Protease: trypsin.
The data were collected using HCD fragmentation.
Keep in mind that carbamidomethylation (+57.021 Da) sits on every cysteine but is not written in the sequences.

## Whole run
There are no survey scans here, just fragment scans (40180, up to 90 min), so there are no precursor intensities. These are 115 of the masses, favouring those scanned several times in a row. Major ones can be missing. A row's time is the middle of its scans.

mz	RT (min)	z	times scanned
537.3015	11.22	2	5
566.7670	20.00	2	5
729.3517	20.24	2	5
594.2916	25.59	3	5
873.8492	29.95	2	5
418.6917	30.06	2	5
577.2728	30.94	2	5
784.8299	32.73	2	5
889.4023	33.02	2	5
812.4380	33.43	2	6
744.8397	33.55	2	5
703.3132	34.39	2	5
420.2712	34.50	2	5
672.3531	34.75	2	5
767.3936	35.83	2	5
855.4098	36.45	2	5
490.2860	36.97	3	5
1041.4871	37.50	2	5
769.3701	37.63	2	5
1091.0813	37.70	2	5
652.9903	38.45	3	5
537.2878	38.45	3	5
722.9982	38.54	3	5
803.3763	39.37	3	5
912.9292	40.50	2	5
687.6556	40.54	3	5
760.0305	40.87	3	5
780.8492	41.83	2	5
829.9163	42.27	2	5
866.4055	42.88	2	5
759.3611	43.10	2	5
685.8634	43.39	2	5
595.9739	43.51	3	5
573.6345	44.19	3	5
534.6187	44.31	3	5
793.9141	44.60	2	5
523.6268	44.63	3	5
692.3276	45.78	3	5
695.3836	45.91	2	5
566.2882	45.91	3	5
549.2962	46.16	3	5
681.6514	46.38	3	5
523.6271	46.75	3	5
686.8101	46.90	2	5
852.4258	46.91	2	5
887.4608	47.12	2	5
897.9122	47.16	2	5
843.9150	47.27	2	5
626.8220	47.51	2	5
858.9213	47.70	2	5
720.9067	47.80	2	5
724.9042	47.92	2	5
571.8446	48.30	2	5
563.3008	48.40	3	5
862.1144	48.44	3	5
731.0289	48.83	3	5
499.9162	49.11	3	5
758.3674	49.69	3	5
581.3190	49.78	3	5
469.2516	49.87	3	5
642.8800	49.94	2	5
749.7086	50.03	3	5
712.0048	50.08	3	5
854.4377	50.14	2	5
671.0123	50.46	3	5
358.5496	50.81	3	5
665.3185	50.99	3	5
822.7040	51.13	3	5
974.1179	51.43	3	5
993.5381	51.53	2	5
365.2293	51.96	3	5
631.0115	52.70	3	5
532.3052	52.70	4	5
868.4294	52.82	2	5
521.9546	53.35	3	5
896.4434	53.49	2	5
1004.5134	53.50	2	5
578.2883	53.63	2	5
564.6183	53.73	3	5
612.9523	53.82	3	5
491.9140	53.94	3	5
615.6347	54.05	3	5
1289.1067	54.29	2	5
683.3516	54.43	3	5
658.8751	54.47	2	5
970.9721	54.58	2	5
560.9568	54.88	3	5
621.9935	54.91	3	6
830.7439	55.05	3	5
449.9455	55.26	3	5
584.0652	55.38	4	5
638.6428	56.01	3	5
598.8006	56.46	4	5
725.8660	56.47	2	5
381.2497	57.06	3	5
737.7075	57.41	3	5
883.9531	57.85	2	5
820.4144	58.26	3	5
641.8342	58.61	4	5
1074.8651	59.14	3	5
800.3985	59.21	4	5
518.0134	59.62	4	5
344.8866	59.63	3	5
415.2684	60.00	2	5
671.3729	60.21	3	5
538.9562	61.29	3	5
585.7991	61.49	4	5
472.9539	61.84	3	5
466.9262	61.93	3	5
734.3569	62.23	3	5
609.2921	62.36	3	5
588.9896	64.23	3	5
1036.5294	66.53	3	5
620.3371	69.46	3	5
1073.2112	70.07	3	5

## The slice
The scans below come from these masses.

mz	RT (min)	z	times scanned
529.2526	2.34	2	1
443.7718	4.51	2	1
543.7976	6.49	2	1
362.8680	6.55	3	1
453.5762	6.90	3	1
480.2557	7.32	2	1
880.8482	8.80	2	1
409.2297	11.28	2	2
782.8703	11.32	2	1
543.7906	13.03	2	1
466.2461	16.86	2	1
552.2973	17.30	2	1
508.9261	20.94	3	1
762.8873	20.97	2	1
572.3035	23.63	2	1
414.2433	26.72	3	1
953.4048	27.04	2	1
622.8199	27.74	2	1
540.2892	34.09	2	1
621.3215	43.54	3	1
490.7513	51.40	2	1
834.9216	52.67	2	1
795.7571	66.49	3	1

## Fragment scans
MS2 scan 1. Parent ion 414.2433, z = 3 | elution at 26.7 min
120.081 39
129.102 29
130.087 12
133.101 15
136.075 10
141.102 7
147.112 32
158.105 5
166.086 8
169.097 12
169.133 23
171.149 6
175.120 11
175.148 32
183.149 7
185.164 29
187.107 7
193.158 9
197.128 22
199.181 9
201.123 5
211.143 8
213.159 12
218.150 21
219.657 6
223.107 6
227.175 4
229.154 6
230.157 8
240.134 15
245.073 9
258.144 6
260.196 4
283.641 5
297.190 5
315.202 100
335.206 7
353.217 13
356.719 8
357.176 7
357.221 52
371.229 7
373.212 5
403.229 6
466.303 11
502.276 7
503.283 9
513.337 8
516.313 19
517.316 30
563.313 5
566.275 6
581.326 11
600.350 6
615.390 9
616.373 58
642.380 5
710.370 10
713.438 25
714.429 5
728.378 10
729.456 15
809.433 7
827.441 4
Leading candidate: EKIIDEVVPAK
P(correct): 0.99
Peak annotations: y3 at 315.202, y1 at 147.112, y1-H2O at 129.102, y2 at 218.150, b2-H2O at 240.134, b3-H2O at 353.217, y1-NH3 at 130.087, b5-H2O at 581.326, b4-H2O at 466.303, b6-H2O at 710.370, b6 at 728.378, b9-H2O^2 at 503.283, y5 at 513.337, b3 at 371.229, b7-H2O at 809.433, b2 at 258.144, y2-NH3 at 201.123, y3^2 at 158.105, y3-H2O at 297.190, y6 at 642.380, b7 at 827.441

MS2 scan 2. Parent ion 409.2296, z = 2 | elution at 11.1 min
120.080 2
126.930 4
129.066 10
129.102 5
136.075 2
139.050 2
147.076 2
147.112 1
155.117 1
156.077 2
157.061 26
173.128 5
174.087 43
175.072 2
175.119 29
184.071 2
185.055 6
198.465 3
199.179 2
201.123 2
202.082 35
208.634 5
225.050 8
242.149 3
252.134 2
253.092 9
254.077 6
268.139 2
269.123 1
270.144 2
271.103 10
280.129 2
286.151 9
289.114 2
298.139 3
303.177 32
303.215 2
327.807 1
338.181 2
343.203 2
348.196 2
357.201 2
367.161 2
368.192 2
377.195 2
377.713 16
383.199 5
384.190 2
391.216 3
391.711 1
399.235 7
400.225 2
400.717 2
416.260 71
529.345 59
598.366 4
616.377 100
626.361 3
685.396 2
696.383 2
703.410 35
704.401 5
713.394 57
Leading candidate: NSSLLQR
P(correct): 0.99
Peak annotations: y5 at 616.377, y3 at 416.260, y4 at 529.345, a2 at 174.087, b2 at 202.082, y6 at 703.410, y2 at 303.177, y1 at 175.119, int(SS-H2O) at 157.061, b3-H2O at 271.103, y2-NH3 at 286.151, y3-NH3 at 399.235, b2-NH3 at 185.055, int(SL-CO) at 173.128, y5-H2O at 598.366, int(LQ) at 242.149, precursor-NH3^2 at 400.717, precursor-H2O^2 at 400.225, int(SS-CO) at 147.076, b3 at 289.114, y6-H2O^2 at 343.203, int(SL) at 201.123, int(SS) at 175.072, b2-H2O at 184.071, y6-H2O at 685.396, b4-H2O at 384.190

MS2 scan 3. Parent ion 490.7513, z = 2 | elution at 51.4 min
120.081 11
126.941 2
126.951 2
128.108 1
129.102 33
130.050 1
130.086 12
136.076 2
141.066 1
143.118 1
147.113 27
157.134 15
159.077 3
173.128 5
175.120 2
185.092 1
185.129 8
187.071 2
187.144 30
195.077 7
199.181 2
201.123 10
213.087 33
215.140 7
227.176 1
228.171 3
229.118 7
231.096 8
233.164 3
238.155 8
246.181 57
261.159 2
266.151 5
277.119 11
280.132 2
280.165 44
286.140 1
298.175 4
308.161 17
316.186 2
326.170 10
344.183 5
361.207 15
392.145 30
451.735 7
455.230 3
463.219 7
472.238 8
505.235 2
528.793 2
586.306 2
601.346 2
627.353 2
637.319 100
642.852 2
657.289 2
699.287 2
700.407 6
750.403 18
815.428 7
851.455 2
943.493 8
Leading candidate: [+42.0106]-STLFEDVK
P(correct): 0.99
Peak annotations: y5 at 637.319, y2 at 246.181, b2-H2O at 213.087, y1-H2O at 129.102, int(TL-CO) at 187.144, int(FED) at 392.145, y1 at 147.113, y6 at 750.403, y3 at 361.207, y1-NH3 at 130.086, imm(F) at 120.081, int(FE) at 277.119, b3-H2O at 326.170, b2 at 231.096, y4-H2O at 472.238, int(TL) at 215.140, b3 at 344.183, int(LF-CO) at 233.164, y2-H2O at 228.171, int(LF) at 261.159, y7 at 851.455, a3 at 316.186, b1 at 130.050

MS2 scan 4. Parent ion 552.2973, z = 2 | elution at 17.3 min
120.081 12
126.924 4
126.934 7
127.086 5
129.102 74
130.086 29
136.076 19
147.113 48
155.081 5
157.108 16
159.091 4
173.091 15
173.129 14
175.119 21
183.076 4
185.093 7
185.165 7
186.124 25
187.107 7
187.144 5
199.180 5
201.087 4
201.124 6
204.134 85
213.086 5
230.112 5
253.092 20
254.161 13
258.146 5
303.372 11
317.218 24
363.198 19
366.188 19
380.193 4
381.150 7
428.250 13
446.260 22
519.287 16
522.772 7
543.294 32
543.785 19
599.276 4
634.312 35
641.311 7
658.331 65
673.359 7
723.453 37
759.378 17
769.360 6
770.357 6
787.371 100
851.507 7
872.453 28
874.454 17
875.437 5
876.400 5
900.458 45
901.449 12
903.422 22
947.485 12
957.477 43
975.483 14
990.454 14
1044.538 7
Leading candidate: RPAAFDELGK
P(correct): 0.99
Peak annotations: b7 at 787.371, y2 at 204.134, y1-H2O at 129.102, b6 at 658.331, y1 at 147.113, b8 at 900.458, b9 at 957.477, y1-NH3 at 130.086, y2-H2O at 186.124, y3 at 317.218, y4 at 446.260, precursor-NH3^2 at 543.785, a7 at 759.378, y4-H2O at 428.250, b2 at 254.161, imm(F) at 120.081, y9 at 947.485, y2-NH3 at 187.107, b7-H2O at 769.360

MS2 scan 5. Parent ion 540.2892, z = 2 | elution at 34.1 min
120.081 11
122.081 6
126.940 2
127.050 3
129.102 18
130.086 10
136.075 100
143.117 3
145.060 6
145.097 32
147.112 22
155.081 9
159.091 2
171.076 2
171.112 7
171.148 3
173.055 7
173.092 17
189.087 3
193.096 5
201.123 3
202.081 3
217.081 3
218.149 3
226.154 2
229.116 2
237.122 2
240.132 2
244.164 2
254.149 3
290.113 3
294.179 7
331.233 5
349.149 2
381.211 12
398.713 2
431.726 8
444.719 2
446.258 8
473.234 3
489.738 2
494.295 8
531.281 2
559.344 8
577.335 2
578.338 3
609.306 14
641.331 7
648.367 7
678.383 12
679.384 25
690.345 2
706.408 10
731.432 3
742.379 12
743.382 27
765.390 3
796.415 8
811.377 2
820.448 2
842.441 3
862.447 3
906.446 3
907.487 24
Leading candidate: TASNFIDLAK
P(correct): 0.99
Peak annotations: a2 at 145.097, y8 at 907.487, y1 at 147.112, y1-H2O at 129.102, b2 at 173.092, imm(F) at 120.081, y1-NH3 at 130.086, y6 at 706.408, b2-H2O at 155.081, y4 at 446.258, y5 at 559.344, y3 at 331.233, y2-NH3 at 201.123, y2 at 218.149, y7 at 820.448, int(SNF) at 349.149, precursor-H2O^2 at 531.281

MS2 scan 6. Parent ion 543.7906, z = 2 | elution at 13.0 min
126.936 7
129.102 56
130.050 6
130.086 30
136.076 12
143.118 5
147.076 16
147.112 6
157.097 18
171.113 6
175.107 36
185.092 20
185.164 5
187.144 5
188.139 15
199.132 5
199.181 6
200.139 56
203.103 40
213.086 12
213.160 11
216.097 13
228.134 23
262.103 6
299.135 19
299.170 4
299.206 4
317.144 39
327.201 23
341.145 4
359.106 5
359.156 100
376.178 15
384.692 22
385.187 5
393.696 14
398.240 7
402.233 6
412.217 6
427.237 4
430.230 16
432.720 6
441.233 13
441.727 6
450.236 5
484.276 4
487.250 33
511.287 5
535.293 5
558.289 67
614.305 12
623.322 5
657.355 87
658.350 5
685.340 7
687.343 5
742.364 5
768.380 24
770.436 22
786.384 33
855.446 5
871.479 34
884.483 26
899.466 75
Leading candidate: CRIQVDPAK
P(correct): 0.90
Peak annotations: b5 at 657.355, b4 at 558.289, y2-H2O at 200.139, y1-H2O at 129.102, b2 at 317.144, y1-NH3 at 130.086, y7 at 770.436, b2-H2O at 299.135, b3 at 430.230, a3 at 402.233, b3-H2O at 412.217, y1 at 147.112, y5-H2O at 511.287

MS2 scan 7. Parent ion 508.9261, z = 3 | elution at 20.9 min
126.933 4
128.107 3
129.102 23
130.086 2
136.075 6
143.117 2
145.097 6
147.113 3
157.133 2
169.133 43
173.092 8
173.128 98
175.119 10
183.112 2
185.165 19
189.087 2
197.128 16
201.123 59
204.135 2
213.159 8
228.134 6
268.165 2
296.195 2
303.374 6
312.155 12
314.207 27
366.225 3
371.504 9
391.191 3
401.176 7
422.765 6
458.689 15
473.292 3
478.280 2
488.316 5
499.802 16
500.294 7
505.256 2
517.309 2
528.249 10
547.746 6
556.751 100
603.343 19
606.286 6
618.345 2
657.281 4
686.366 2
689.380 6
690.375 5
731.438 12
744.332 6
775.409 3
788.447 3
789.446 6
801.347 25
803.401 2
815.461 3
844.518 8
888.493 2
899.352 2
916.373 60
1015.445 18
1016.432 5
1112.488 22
Leading candidate: TVLVPVDGSEHSER
P(correct): 0.99
Peak annotations: y10^2 at 556.751, a2 at 173.128, y8 at 916.373, b2 at 201.123, int(VP-CO) at 169.133, b3 at 314.207, y7 at 801.347, y10 at 1112.488, int(VL-CO) at 185.165, y9 at 1015.445, int(VP) at 197.128, y8^2 at 458.689, int(PVD) at 312.155, y4 at 528.249, y1 at 175.119, int(VL) at 213.159, y7^2 at 401.176, y6 at 744.332, y11^2 at 606.286, y10-H2O^2 at 547.746, y3 at 391.191, b2-H2O at 183.112, y8-NH3 at 899.352, b3-H2O at 296.195

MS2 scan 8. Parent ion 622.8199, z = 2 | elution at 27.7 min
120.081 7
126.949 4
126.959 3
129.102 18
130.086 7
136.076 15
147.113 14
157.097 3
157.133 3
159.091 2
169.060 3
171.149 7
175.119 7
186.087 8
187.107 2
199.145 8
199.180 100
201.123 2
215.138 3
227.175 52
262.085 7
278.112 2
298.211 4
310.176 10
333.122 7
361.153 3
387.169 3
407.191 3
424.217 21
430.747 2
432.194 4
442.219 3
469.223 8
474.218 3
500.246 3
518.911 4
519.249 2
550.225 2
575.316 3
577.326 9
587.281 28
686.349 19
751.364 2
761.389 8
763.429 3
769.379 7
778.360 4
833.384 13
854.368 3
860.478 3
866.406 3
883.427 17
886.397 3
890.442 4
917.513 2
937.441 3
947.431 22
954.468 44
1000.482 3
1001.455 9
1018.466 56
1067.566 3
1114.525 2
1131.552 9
Leading candidate: LLANM[+15.9949]VYNYK
P(correct): 0.99
Peak annotations: a2 at 199.180, y8 at 1018.466, b2 at 227.175, y8-CH4SO at 954.468, y4 at 587.281, y7 at 947.431, y3 at 424.217, y5 at 686.349, y1-H2O at 129.102, y7-CH4SO at 883.427, imm(Y) at 136.076, y1 at 147.113, y6 at 833.384, y2 at 310.176, y9 at 1131.552, int(AN) at 186.087, int(NM[+15.9949]) at 262.085, int(ANM[+15.9949]) at 333.122, y1-NH3 at 130.086, int(ANM[+15.9949]V) at 432.194, b3 at 298.211, y7^2 at 474.218, y3-NH3 at 407.191, y7-CH4SO^2 at 442.219, int(NM[+15.9949]V) at 361.153, int(YN) at 278.112, y9-NH3 at 1114.525

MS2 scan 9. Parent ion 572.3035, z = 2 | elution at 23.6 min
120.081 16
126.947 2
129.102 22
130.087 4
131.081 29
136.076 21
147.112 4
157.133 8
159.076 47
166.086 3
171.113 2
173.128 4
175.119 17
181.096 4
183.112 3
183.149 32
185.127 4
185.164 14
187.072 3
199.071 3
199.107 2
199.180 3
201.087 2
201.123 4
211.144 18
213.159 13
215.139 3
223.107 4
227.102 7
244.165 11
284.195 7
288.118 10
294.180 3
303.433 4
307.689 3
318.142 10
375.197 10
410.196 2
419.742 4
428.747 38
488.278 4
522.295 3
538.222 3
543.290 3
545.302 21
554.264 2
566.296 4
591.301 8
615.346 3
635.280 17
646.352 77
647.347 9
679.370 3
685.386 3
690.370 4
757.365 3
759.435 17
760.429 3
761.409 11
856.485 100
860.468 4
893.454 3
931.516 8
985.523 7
Leading candidate: SAEPITGIAER
P(correct): 0.99
Peak annotations: y8 at 856.485, y6 at 646.352, b2 at 159.076, y8^2 at 428.747, int(PI-CO) at 183.149, a2 at 131.081, y5 at 545.302, int(PI) at 211.144, y1 at 175.119, y7 at 759.435, b3 at 288.118, y3 at 375.197, int(IA-CO) at 157.133, y9 at 985.523, int(EP) at 227.102, y4 at 488.278, int(IA) at 185.127, y8-H2O^2 at 419.742, int(IT) at 215.139, int(AE) at 201.087, int(GI) at 171.113, int(EP-CO) at 199.107

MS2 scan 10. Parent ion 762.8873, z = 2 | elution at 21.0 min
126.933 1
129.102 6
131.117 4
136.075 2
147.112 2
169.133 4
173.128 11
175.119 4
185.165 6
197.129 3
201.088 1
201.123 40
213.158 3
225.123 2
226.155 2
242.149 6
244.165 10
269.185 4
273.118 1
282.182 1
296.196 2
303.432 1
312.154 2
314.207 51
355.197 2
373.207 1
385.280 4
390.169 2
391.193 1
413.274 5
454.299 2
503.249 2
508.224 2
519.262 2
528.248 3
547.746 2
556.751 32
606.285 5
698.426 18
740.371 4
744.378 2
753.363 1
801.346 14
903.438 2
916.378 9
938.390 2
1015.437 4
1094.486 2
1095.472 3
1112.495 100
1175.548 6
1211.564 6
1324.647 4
Same neutral mass as scan 7, at another charge and at about the same time. Shared peaks include that scan's y3, y4, y7, y8, y9, y10, y10^2 and y11^2.
Leading candidate: TVLVPVDGSEHSER
P(correct): 0.99
Peak annotations: y10 at 1112.495, b3 at 314.207, b2 at 201.123, y10^2 at 556.751, y7 at 801.346, a2 at 173.128, y8 at 916.378, y11 at 1211.564, int(VL-CO) at 185.165, b4 at 413.274, y11^2 at 606.285, a4 at 385.280, y12 at 1324.647, int(VP-CO) at 169.133, y9 at 1015.437, y1 at 175.119, y4 at 528.248, y10-NH3 at 1095.472, int(VP) at 197.129, int(VL) at 213.158, y10-H2O at 1094.486, y10-H2O^2 at 547.746, int(PVD) at 312.154, b3-H2O at 296.196, y9^2 at 508.224, y3 at 391.193

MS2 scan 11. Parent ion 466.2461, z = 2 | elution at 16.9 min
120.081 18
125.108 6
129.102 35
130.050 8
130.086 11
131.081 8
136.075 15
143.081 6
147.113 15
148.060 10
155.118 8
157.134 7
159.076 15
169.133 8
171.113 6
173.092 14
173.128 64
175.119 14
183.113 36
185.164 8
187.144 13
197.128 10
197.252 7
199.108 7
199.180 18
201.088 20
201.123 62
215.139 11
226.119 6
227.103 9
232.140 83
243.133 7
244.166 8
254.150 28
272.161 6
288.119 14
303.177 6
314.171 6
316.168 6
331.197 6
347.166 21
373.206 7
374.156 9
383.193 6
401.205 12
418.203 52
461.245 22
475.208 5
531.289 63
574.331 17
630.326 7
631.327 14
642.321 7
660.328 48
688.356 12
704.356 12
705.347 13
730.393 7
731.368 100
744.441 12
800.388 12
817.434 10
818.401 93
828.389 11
Leading candidate: LTGEDIQR
P(correct): 0.40
Other candidates: LGTEQEVR, 0.40
The fragments do not clearly separate these candidates.
Peak annotations (first sequence): y7 at 818.401, y4 at 531.289, y5 at 660.328, b3-H2O at 254.150, y1 at 175.119, int(TGE) at 288.119, a2 at 187.144, b4 at 401.205, y7-H2O at 800.388, b2 at 215.139, b2-H2O at 197.128, a3 at 244.166, a4 at 373.206, y5-H2O at 642.321, y2 at 303.177, b4-H2O at 383.193, b3 at 272.161

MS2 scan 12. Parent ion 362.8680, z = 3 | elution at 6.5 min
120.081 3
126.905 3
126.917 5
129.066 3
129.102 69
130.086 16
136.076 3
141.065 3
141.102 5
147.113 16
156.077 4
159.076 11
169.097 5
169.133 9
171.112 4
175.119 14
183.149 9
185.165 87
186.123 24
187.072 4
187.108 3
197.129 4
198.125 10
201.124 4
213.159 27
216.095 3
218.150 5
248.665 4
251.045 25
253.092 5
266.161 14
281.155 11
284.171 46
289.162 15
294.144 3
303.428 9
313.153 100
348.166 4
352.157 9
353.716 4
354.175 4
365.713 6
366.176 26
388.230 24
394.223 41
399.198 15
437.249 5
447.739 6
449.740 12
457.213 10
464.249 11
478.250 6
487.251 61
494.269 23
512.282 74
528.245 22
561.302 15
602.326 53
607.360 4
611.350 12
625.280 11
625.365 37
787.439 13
Leading candidate: LGEGKDVVNR
P(correct): 0.99
Peak annotations: y9^2 at 487.251, y5 at 602.326, y7^2 at 394.223, y3 at 388.230, y2 at 289.162, y1 at 175.119, y7 at 787.439, y8-H2O^2 at 449.740, y9-H2O^2 at 478.250, b9-H2O^2 at 447.739, y6^2 at 365.713, b2 at 171.112

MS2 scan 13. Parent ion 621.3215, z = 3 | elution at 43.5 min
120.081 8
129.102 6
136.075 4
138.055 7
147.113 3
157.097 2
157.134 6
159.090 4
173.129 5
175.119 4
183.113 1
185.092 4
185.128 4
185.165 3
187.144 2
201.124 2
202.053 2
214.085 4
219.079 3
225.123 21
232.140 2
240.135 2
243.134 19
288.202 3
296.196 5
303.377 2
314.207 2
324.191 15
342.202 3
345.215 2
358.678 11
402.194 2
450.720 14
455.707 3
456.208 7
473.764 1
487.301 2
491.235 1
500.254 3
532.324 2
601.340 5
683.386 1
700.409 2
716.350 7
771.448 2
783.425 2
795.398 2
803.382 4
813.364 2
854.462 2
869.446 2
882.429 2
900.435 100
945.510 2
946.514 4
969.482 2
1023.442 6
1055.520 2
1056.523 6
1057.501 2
Leading candidate: SLHSLLPYFSDPIESR via the M+1 peak
P(correct): 0.25
Peak annotations: y6^2 at 358.678, imm(F) at 120.081, y6 at 716.350, a2 at 173.129, y7 at 803.382, y1 at 175.119, imm(Y) at 136.075, b2 at 201.124, y7^2 at 402.194, b2-H2O at 183.113

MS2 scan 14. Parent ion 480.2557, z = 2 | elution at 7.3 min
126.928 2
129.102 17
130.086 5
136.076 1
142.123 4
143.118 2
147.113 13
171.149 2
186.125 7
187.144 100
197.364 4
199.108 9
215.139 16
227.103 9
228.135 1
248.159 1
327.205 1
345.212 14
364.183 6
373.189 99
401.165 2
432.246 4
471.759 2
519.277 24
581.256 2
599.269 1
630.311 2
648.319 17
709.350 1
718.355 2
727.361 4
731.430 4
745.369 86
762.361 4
Leading candidate: TIPESSPTK
P(correct): 0.99
Peak annotations: a2 at 187.144, y7^2 at 373.189, y7 at 745.369, y5 at 519.277, y6 at 648.319, y1-H2O at 129.102, b2 at 215.139, y3 at 345.212, y1 at 147.113, int(PE) at 227.103, int(PT) at 199.108, y7-H2O^2 at 364.183, y1-NH3 at 130.086, y4 at 432.246, y7-H2O at 727.361, int(PESS) at 401.165, y6-H2O at 630.311, y3-H2O at 327.205, y2 at 248.159, int(PESSPT) at 599.269

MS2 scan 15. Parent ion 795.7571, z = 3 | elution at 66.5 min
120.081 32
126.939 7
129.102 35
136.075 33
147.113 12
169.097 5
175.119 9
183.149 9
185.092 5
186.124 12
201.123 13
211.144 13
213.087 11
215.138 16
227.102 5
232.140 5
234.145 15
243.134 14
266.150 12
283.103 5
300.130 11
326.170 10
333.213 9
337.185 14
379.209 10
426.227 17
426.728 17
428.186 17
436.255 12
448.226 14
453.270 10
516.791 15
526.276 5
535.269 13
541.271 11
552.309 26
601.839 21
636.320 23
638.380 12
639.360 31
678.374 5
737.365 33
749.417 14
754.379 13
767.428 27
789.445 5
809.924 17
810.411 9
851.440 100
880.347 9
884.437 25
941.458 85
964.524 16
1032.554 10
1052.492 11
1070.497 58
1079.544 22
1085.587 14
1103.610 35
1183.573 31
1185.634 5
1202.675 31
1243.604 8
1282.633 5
Leading candidate: EGKPLIEPPAAVLEGFTTSDVSK
P(correct): 0.99
Peak annotations: y9 at 941.458, y10 at 1070.497, y1-H2O at 129.102, b11 at 1103.610, y7 at 737.365, imm(F) at 120.081, b12 at 1202.675, y11 at 1183.573, b7 at 767.428, b11^2 at 552.309, y8 at 884.437, y6 at 636.320, b12^2 at 601.839, y16^2 at 809.924, int(IE-CO) at 215.138, y2 at 234.145, b10^2 at 516.791, int(IE) at 243.134, b11-H2O at 1085.587, b7-H2O at 749.417, int(PPAA) at 337.185, y5 at 535.269, int(PL) at 211.144, int(PPAAV) at 436.255, b6 at 638.380, int(GK) at 186.124, int(PPA) at 266.150, y1 at 147.113, y10-H2O at 1052.492, int(PLIE) at 453.270, b10 at 1032.554, int(PL-CO) at 183.149, y3 at 333.213, y12 at 1282.633, int(PA) at 169.097, b12-NH3 at 1185.634, int(EP) at 227.102

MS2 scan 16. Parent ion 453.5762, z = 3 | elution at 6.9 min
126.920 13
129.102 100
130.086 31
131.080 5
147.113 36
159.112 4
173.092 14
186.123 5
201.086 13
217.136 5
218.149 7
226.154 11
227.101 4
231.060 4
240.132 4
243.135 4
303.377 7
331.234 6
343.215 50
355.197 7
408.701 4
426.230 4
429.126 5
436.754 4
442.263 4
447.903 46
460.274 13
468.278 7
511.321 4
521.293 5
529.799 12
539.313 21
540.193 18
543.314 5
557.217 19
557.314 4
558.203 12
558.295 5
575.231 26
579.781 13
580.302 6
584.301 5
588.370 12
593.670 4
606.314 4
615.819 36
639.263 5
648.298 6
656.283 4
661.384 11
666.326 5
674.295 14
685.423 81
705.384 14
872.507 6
Leading candidate: KDDESVPKEIAK
P(correct): 0.99
Peak annotations: y1-H2O at 129.102, y6 at 685.423, y6^2 at 343.215, precursor-NH3^3 at 447.903, y1 at 147.113, y11^2 at 615.819, y1-NH3 at 130.086, b5 at 575.231, b5-H2O at 557.217, b6 at 674.295, y4 at 460.274, b5-NH3 at 558.203, y5 at 588.370, int(PK) at 226.154, int(PKE) at 355.197, y2 at 218.149, int(PKEI) at 468.278, y3 at 331.234, y10^2 at 558.295, b6-H2O at 656.283, int(EI) at 243.135, int(DD) at 231.060, y4-H2O at 442.263, b2-NH3 at 227.101

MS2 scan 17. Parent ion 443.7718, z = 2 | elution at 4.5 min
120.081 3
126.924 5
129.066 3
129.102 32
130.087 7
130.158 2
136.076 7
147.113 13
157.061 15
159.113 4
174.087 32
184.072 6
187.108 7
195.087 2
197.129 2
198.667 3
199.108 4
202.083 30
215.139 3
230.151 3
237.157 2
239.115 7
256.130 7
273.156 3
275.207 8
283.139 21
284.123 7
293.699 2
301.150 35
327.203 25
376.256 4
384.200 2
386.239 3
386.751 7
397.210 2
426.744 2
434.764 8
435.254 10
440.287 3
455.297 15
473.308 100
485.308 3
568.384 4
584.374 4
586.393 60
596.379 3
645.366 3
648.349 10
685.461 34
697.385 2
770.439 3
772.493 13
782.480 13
Leading candidate: NSVIPTKK
P(correct): 0.99
Peak annotations: y4 at 473.308, y5 at 586.393, b3 at 301.150, y6 at 685.461, y1-H2O at 129.102, a2 at 174.087, b2 at 202.083, int(PTK) at 327.203, b3-H2O at 283.139, y4-H2O at 455.297, y7 at 772.493, y1 at 147.113, precursor-NH3^2 at 435.254, y2 at 275.207, precursor-H2O^2 at 434.764, y1-NH3 at 130.087, b3-NH3 at 284.123, int(SV) at 187.108, y7^2 at 386.751, b2-H2O at 184.072, y5-H2O at 568.384, int(PT) at 199.108, int(SV-CO) at 159.113, y3 at 376.256, int(TK) at 230.151, int(IPTK) at 440.287, a3 at 273.156, y5^2 at 293.699, y4^2 at 237.157, b4-NH3 at 397.210

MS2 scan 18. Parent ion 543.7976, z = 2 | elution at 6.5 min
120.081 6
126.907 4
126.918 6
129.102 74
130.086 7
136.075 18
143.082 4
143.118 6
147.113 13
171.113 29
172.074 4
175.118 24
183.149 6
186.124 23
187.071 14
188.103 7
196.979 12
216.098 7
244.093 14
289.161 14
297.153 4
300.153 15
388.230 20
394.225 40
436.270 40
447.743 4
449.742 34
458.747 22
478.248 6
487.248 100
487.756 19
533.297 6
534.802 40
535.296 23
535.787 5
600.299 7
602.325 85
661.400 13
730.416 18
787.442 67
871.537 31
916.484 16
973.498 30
Same neutral mass as scan 12, in a different charge state and at about the same time. The peaks in common include that scan's b2, y1, y2, y3, y5, y7 and y7^2.
Leading candidate: LGEGKDVVNR
P(correct): 0.99
Peak annotations: y5 at 602.325, y7 at 787.442, y7^2 at 394.225, y8-H2O^2 at 449.742, y9 at 973.498, b2 at 171.113, y1 at 175.118, int(GK) at 186.124, y8^2 at 458.747, y3 at 388.230, y6 at 730.416, y8 at 916.484, b3 at 300.153, int(GEG) at 244.093, y2 at 289.161, int(GE) at 187.071, b6 at 600.299, y9-H2O^2 at 478.248, a2 at 143.118, b9-H2O^2 at 447.743

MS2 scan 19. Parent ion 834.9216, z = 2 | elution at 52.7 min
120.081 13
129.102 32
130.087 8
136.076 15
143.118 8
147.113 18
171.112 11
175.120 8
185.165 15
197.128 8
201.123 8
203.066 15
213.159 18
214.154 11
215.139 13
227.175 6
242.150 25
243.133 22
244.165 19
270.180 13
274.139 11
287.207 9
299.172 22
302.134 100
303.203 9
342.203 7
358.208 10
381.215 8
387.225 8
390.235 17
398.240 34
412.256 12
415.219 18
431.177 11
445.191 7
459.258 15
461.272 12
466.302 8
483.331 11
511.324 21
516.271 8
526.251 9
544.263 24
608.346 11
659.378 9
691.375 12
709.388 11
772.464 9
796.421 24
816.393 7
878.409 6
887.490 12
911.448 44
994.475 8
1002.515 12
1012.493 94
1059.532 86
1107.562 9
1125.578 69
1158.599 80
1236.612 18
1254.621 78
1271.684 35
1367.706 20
Leading candidate: SDVIELTDSTFASGVK
P(correct): 0.99
Peak annotations: b3 at 302.134, y10 at 1012.493, y12 at 1254.621, y11 at 1125.578, y9 at 911.448, y1-H2O at 129.102, b5 at 544.263, y8 at 796.421, int(IE) at 243.133, y13 at 1367.706, y1 at 147.113, int(VI) at 213.159, b4 at 415.219, y12-H2O at 1236.612, y4 at 390.235, int(VI-CO) at 185.165, b2 at 203.066, imm(F) at 120.081, int(LT) at 215.139, y7-H2O at 691.375, y5 at 461.272, a3 at 274.139, y7 at 709.388, y6 at 608.346, y11-H2O at 1107.562, b5-H2O at 526.251, y3 at 303.203, y10-H2O at 994.475, int(LT-H2O) at 197.128, a4 at 387.225, y1-NH3 at 130.087, int(VIE) at 342.203

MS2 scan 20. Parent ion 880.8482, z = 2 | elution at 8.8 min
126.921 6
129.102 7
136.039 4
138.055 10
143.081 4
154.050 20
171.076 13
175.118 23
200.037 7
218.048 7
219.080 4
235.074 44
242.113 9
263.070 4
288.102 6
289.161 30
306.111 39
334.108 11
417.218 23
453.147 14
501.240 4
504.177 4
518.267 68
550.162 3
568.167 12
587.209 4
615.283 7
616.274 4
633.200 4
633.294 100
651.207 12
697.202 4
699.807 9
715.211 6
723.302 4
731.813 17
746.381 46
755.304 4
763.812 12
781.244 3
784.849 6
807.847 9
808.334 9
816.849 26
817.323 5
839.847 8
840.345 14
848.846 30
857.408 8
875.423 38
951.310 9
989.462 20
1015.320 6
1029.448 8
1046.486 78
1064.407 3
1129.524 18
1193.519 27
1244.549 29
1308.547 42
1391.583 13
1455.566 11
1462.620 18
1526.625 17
Leading candidate: SMAM[+31.9898]DM[+15.9949]GNEIDTQNR
P(correct): 0.75
Other candidates: SM[+15.9949]AM[+31.9898]DMGNEIDTQNR, 0.10
The peaks do not settle the modification site.
Peak annotations (first sequence): y5 at 633.294, y9 at 1046.486, y4 at 518.267, y6 at 746.381, int(AM[+31.9898]) at 235.074, y11 at 1308.547, y7 at 875.423, y2 at 289.161, precursor-CH4SO^2 at 848.846, y11-CH4SO at 1244.549, y10 at 1193.519, y3 at 417.218, y1 at 175.118, y8 at 989.462, y10-CH4SO at 1129.524, b4 at 453.147, b6-CH4SO at 651.207, b5 at 568.167, y7-H2O at 857.408, y9-NH3 at 1029.448, y5-H2O at 615.283, b6 at 715.211, b9 at 1015.320, b2 at 219.080, b6-H2O at 697.202, int(DM[+15.9949]) at 263.070, y5-NH3 at 616.274, y4-NH3 at 501.240, b10-CH4SO at 1064.407, b5-H2O at 550.162

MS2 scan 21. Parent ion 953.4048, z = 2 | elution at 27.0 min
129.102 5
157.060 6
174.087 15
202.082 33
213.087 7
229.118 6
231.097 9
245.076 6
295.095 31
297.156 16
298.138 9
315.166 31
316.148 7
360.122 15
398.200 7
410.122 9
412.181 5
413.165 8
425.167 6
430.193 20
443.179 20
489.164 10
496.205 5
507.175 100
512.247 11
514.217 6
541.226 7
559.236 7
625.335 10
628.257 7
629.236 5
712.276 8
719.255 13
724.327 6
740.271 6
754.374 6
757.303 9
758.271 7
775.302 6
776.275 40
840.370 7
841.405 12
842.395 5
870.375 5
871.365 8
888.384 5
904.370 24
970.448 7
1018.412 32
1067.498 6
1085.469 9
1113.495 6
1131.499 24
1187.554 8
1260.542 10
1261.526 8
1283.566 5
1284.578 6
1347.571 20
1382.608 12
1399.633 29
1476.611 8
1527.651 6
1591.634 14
Leading candidate: NSLDESELNKGPDPDM[+15.9949]E
P(correct): 0.99
Peak annotations: y4 at 507.175, y7 at 776.275, b2 at 202.082, y9 at 1018.412, y2 at 295.095, b3 at 315.166, b13 at 1399.633, y8 at 904.370, y10 at 1131.499, b4 at 430.193, y4-CH4SO at 443.179, y12 at 1347.571, b3-H2O at 297.156, a2 at 174.087, int(PDM[+15.9949]) at 360.122, y14 at 1591.634, y6 at 719.255, b13-NH3 at 1382.608, y11 at 1260.542, y4-H2O at 489.164, b3-NH3 at 298.138, b7-H2O at 757.303, y3 at 410.122, y2-CH4SO at 231.097, y13 at 1476.611, y7-CH4SO at 712.276, b11 at 1187.554, b8-NH3 at 871.365, b4-NH3 at 413.165, b5 at 559.236, int(KGPD) at 398.200, b6-H2O at 628.257, int(PD) at 213.087, y8-CH4SO at 840.370, b5-H2O at 541.226, int(SLD) at 316.148, b7 at 775.302, int(LD) at 229.118, y14-CH4SO at 1527.651, b10-NH3 at 1113.495, int(DE) at 245.076, y10-CH4SO at 1067.498, y12-CH4SO+i at 1284.578, int(PDPD) at 425.167, b4-H2O at 412.181, y12-CH4SO at 1283.566, b6-NH3 at 629.236, b8-H2O at 870.375

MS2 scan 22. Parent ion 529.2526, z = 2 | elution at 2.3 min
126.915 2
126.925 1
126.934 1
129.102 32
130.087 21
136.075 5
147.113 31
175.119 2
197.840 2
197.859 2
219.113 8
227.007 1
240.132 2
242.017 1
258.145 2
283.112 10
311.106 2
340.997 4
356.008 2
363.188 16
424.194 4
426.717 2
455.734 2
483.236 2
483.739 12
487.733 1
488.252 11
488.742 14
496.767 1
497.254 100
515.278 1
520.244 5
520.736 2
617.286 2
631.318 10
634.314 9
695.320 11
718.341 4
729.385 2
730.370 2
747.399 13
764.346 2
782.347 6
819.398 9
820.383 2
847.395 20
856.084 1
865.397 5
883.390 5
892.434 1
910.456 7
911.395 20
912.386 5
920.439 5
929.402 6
Leading candidate: M[+15.9949]YIRDSEK
P(correct): 0.99
Peak annotations: precursor-CH4SO^2 at 497.254, y1-H2O at 129.102, y1 at 147.113, y1-NH3 at 130.087, b7-CH4SO at 847.395, b7 at 911.395, y3 at 363.188, y6 at 747.399, b5 at 695.320, b5-CH4SO at 631.318, a2 at 283.112, y5 at 634.314, y7 at 910.456, b6 at 782.347, imm(Y) at 136.075, precursor-H2O^2 at 520.244, b3 at 424.194, y2-H2O at 258.145, y6-NH3 at 730.370, b2 at 311.106, precursor-NH3^2 at 520.736, y5-NH3 at 617.286, b6-H2O at 764.346, y7^2 at 455.734, y6-H2O at 729.385

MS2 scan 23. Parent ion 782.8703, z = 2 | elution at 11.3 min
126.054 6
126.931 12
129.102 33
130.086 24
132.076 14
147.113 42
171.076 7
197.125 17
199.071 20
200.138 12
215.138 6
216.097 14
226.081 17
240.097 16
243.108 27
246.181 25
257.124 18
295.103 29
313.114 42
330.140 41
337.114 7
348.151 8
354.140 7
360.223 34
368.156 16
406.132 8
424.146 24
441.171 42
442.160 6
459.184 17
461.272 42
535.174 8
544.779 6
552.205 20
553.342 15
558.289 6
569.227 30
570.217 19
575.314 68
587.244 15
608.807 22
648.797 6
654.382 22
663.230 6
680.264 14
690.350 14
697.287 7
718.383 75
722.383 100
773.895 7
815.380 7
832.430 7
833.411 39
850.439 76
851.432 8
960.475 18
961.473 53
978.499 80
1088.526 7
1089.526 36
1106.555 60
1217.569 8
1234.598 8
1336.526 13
Leading candidate: ESNQQQQFNTNVK
P(correct): 0.99
Peak annotations: y6 at 722.383, y8 at 978.499, y7 at 850.439, y5 at 575.314, y9 at 1106.555, y8-NH3 at 961.473, y4 at 461.272, b4-H2O at 441.171, b3-H2O at 313.114, y1 at 147.113, int(SNQ) at 330.140, y7-NH3 at 833.411, y9-NH3 at 1089.526, y3 at 360.223, y1-H2O at 129.102, b5-H2O at 569.227, int(NQ) at 243.108, y2 at 246.181, y1-NH3 at 130.086, y10-H2O^2 at 608.807, b2-H2O at 199.071, b5-NH3 at 570.217, int(QQ) at 257.124, b4 at 459.184, b5 at 587.244, int(NT) at 216.097, b6-H2O at 697.287, y7-H2O at 832.430, y5-NH3 at 558.289, b4-NH3 at 442.160, y9-H2O^2 at 544.779

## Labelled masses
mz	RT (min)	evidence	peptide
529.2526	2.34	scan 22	M[+15.9949]YIRDSEK
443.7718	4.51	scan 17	NSVIPTKK
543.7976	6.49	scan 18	LGEGKDVVNR
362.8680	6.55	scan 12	LGEGKDVVNR
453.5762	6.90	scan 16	KDDESVPKEIAK
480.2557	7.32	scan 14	TIPESSPTK
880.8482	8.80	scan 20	SMAM[+31.9898]DM[+15.9949]GNEIDTQNR (site uncertain)
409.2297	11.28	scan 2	NSSLLQR
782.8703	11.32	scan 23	ESNQQQQFNTNVK
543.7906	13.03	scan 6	CRIQVDPAK
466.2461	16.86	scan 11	LTGEDIQR (only a guess)
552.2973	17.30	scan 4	RPAAFDELGK
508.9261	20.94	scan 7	TVLVPVDGSEHSER
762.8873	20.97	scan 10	TVLVPVDGSEHSER
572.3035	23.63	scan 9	SAEPITGIAER
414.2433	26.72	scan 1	EKIIDEVVPAK
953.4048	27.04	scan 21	NSLDESELNKGPDPDM[+15.9949]E
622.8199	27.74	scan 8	LLANM[+15.9949]VYNYK
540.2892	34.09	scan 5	TASNFIDLAK
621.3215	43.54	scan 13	SLHSLLPYFSDPIESR via the M+1 peak (only a guess)
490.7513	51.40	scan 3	[+42.0106]-STLFEDVK
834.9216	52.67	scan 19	SDVIELTDSTFASGVK
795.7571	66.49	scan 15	EGKPLIEPPAAVLEGFTTSDVSK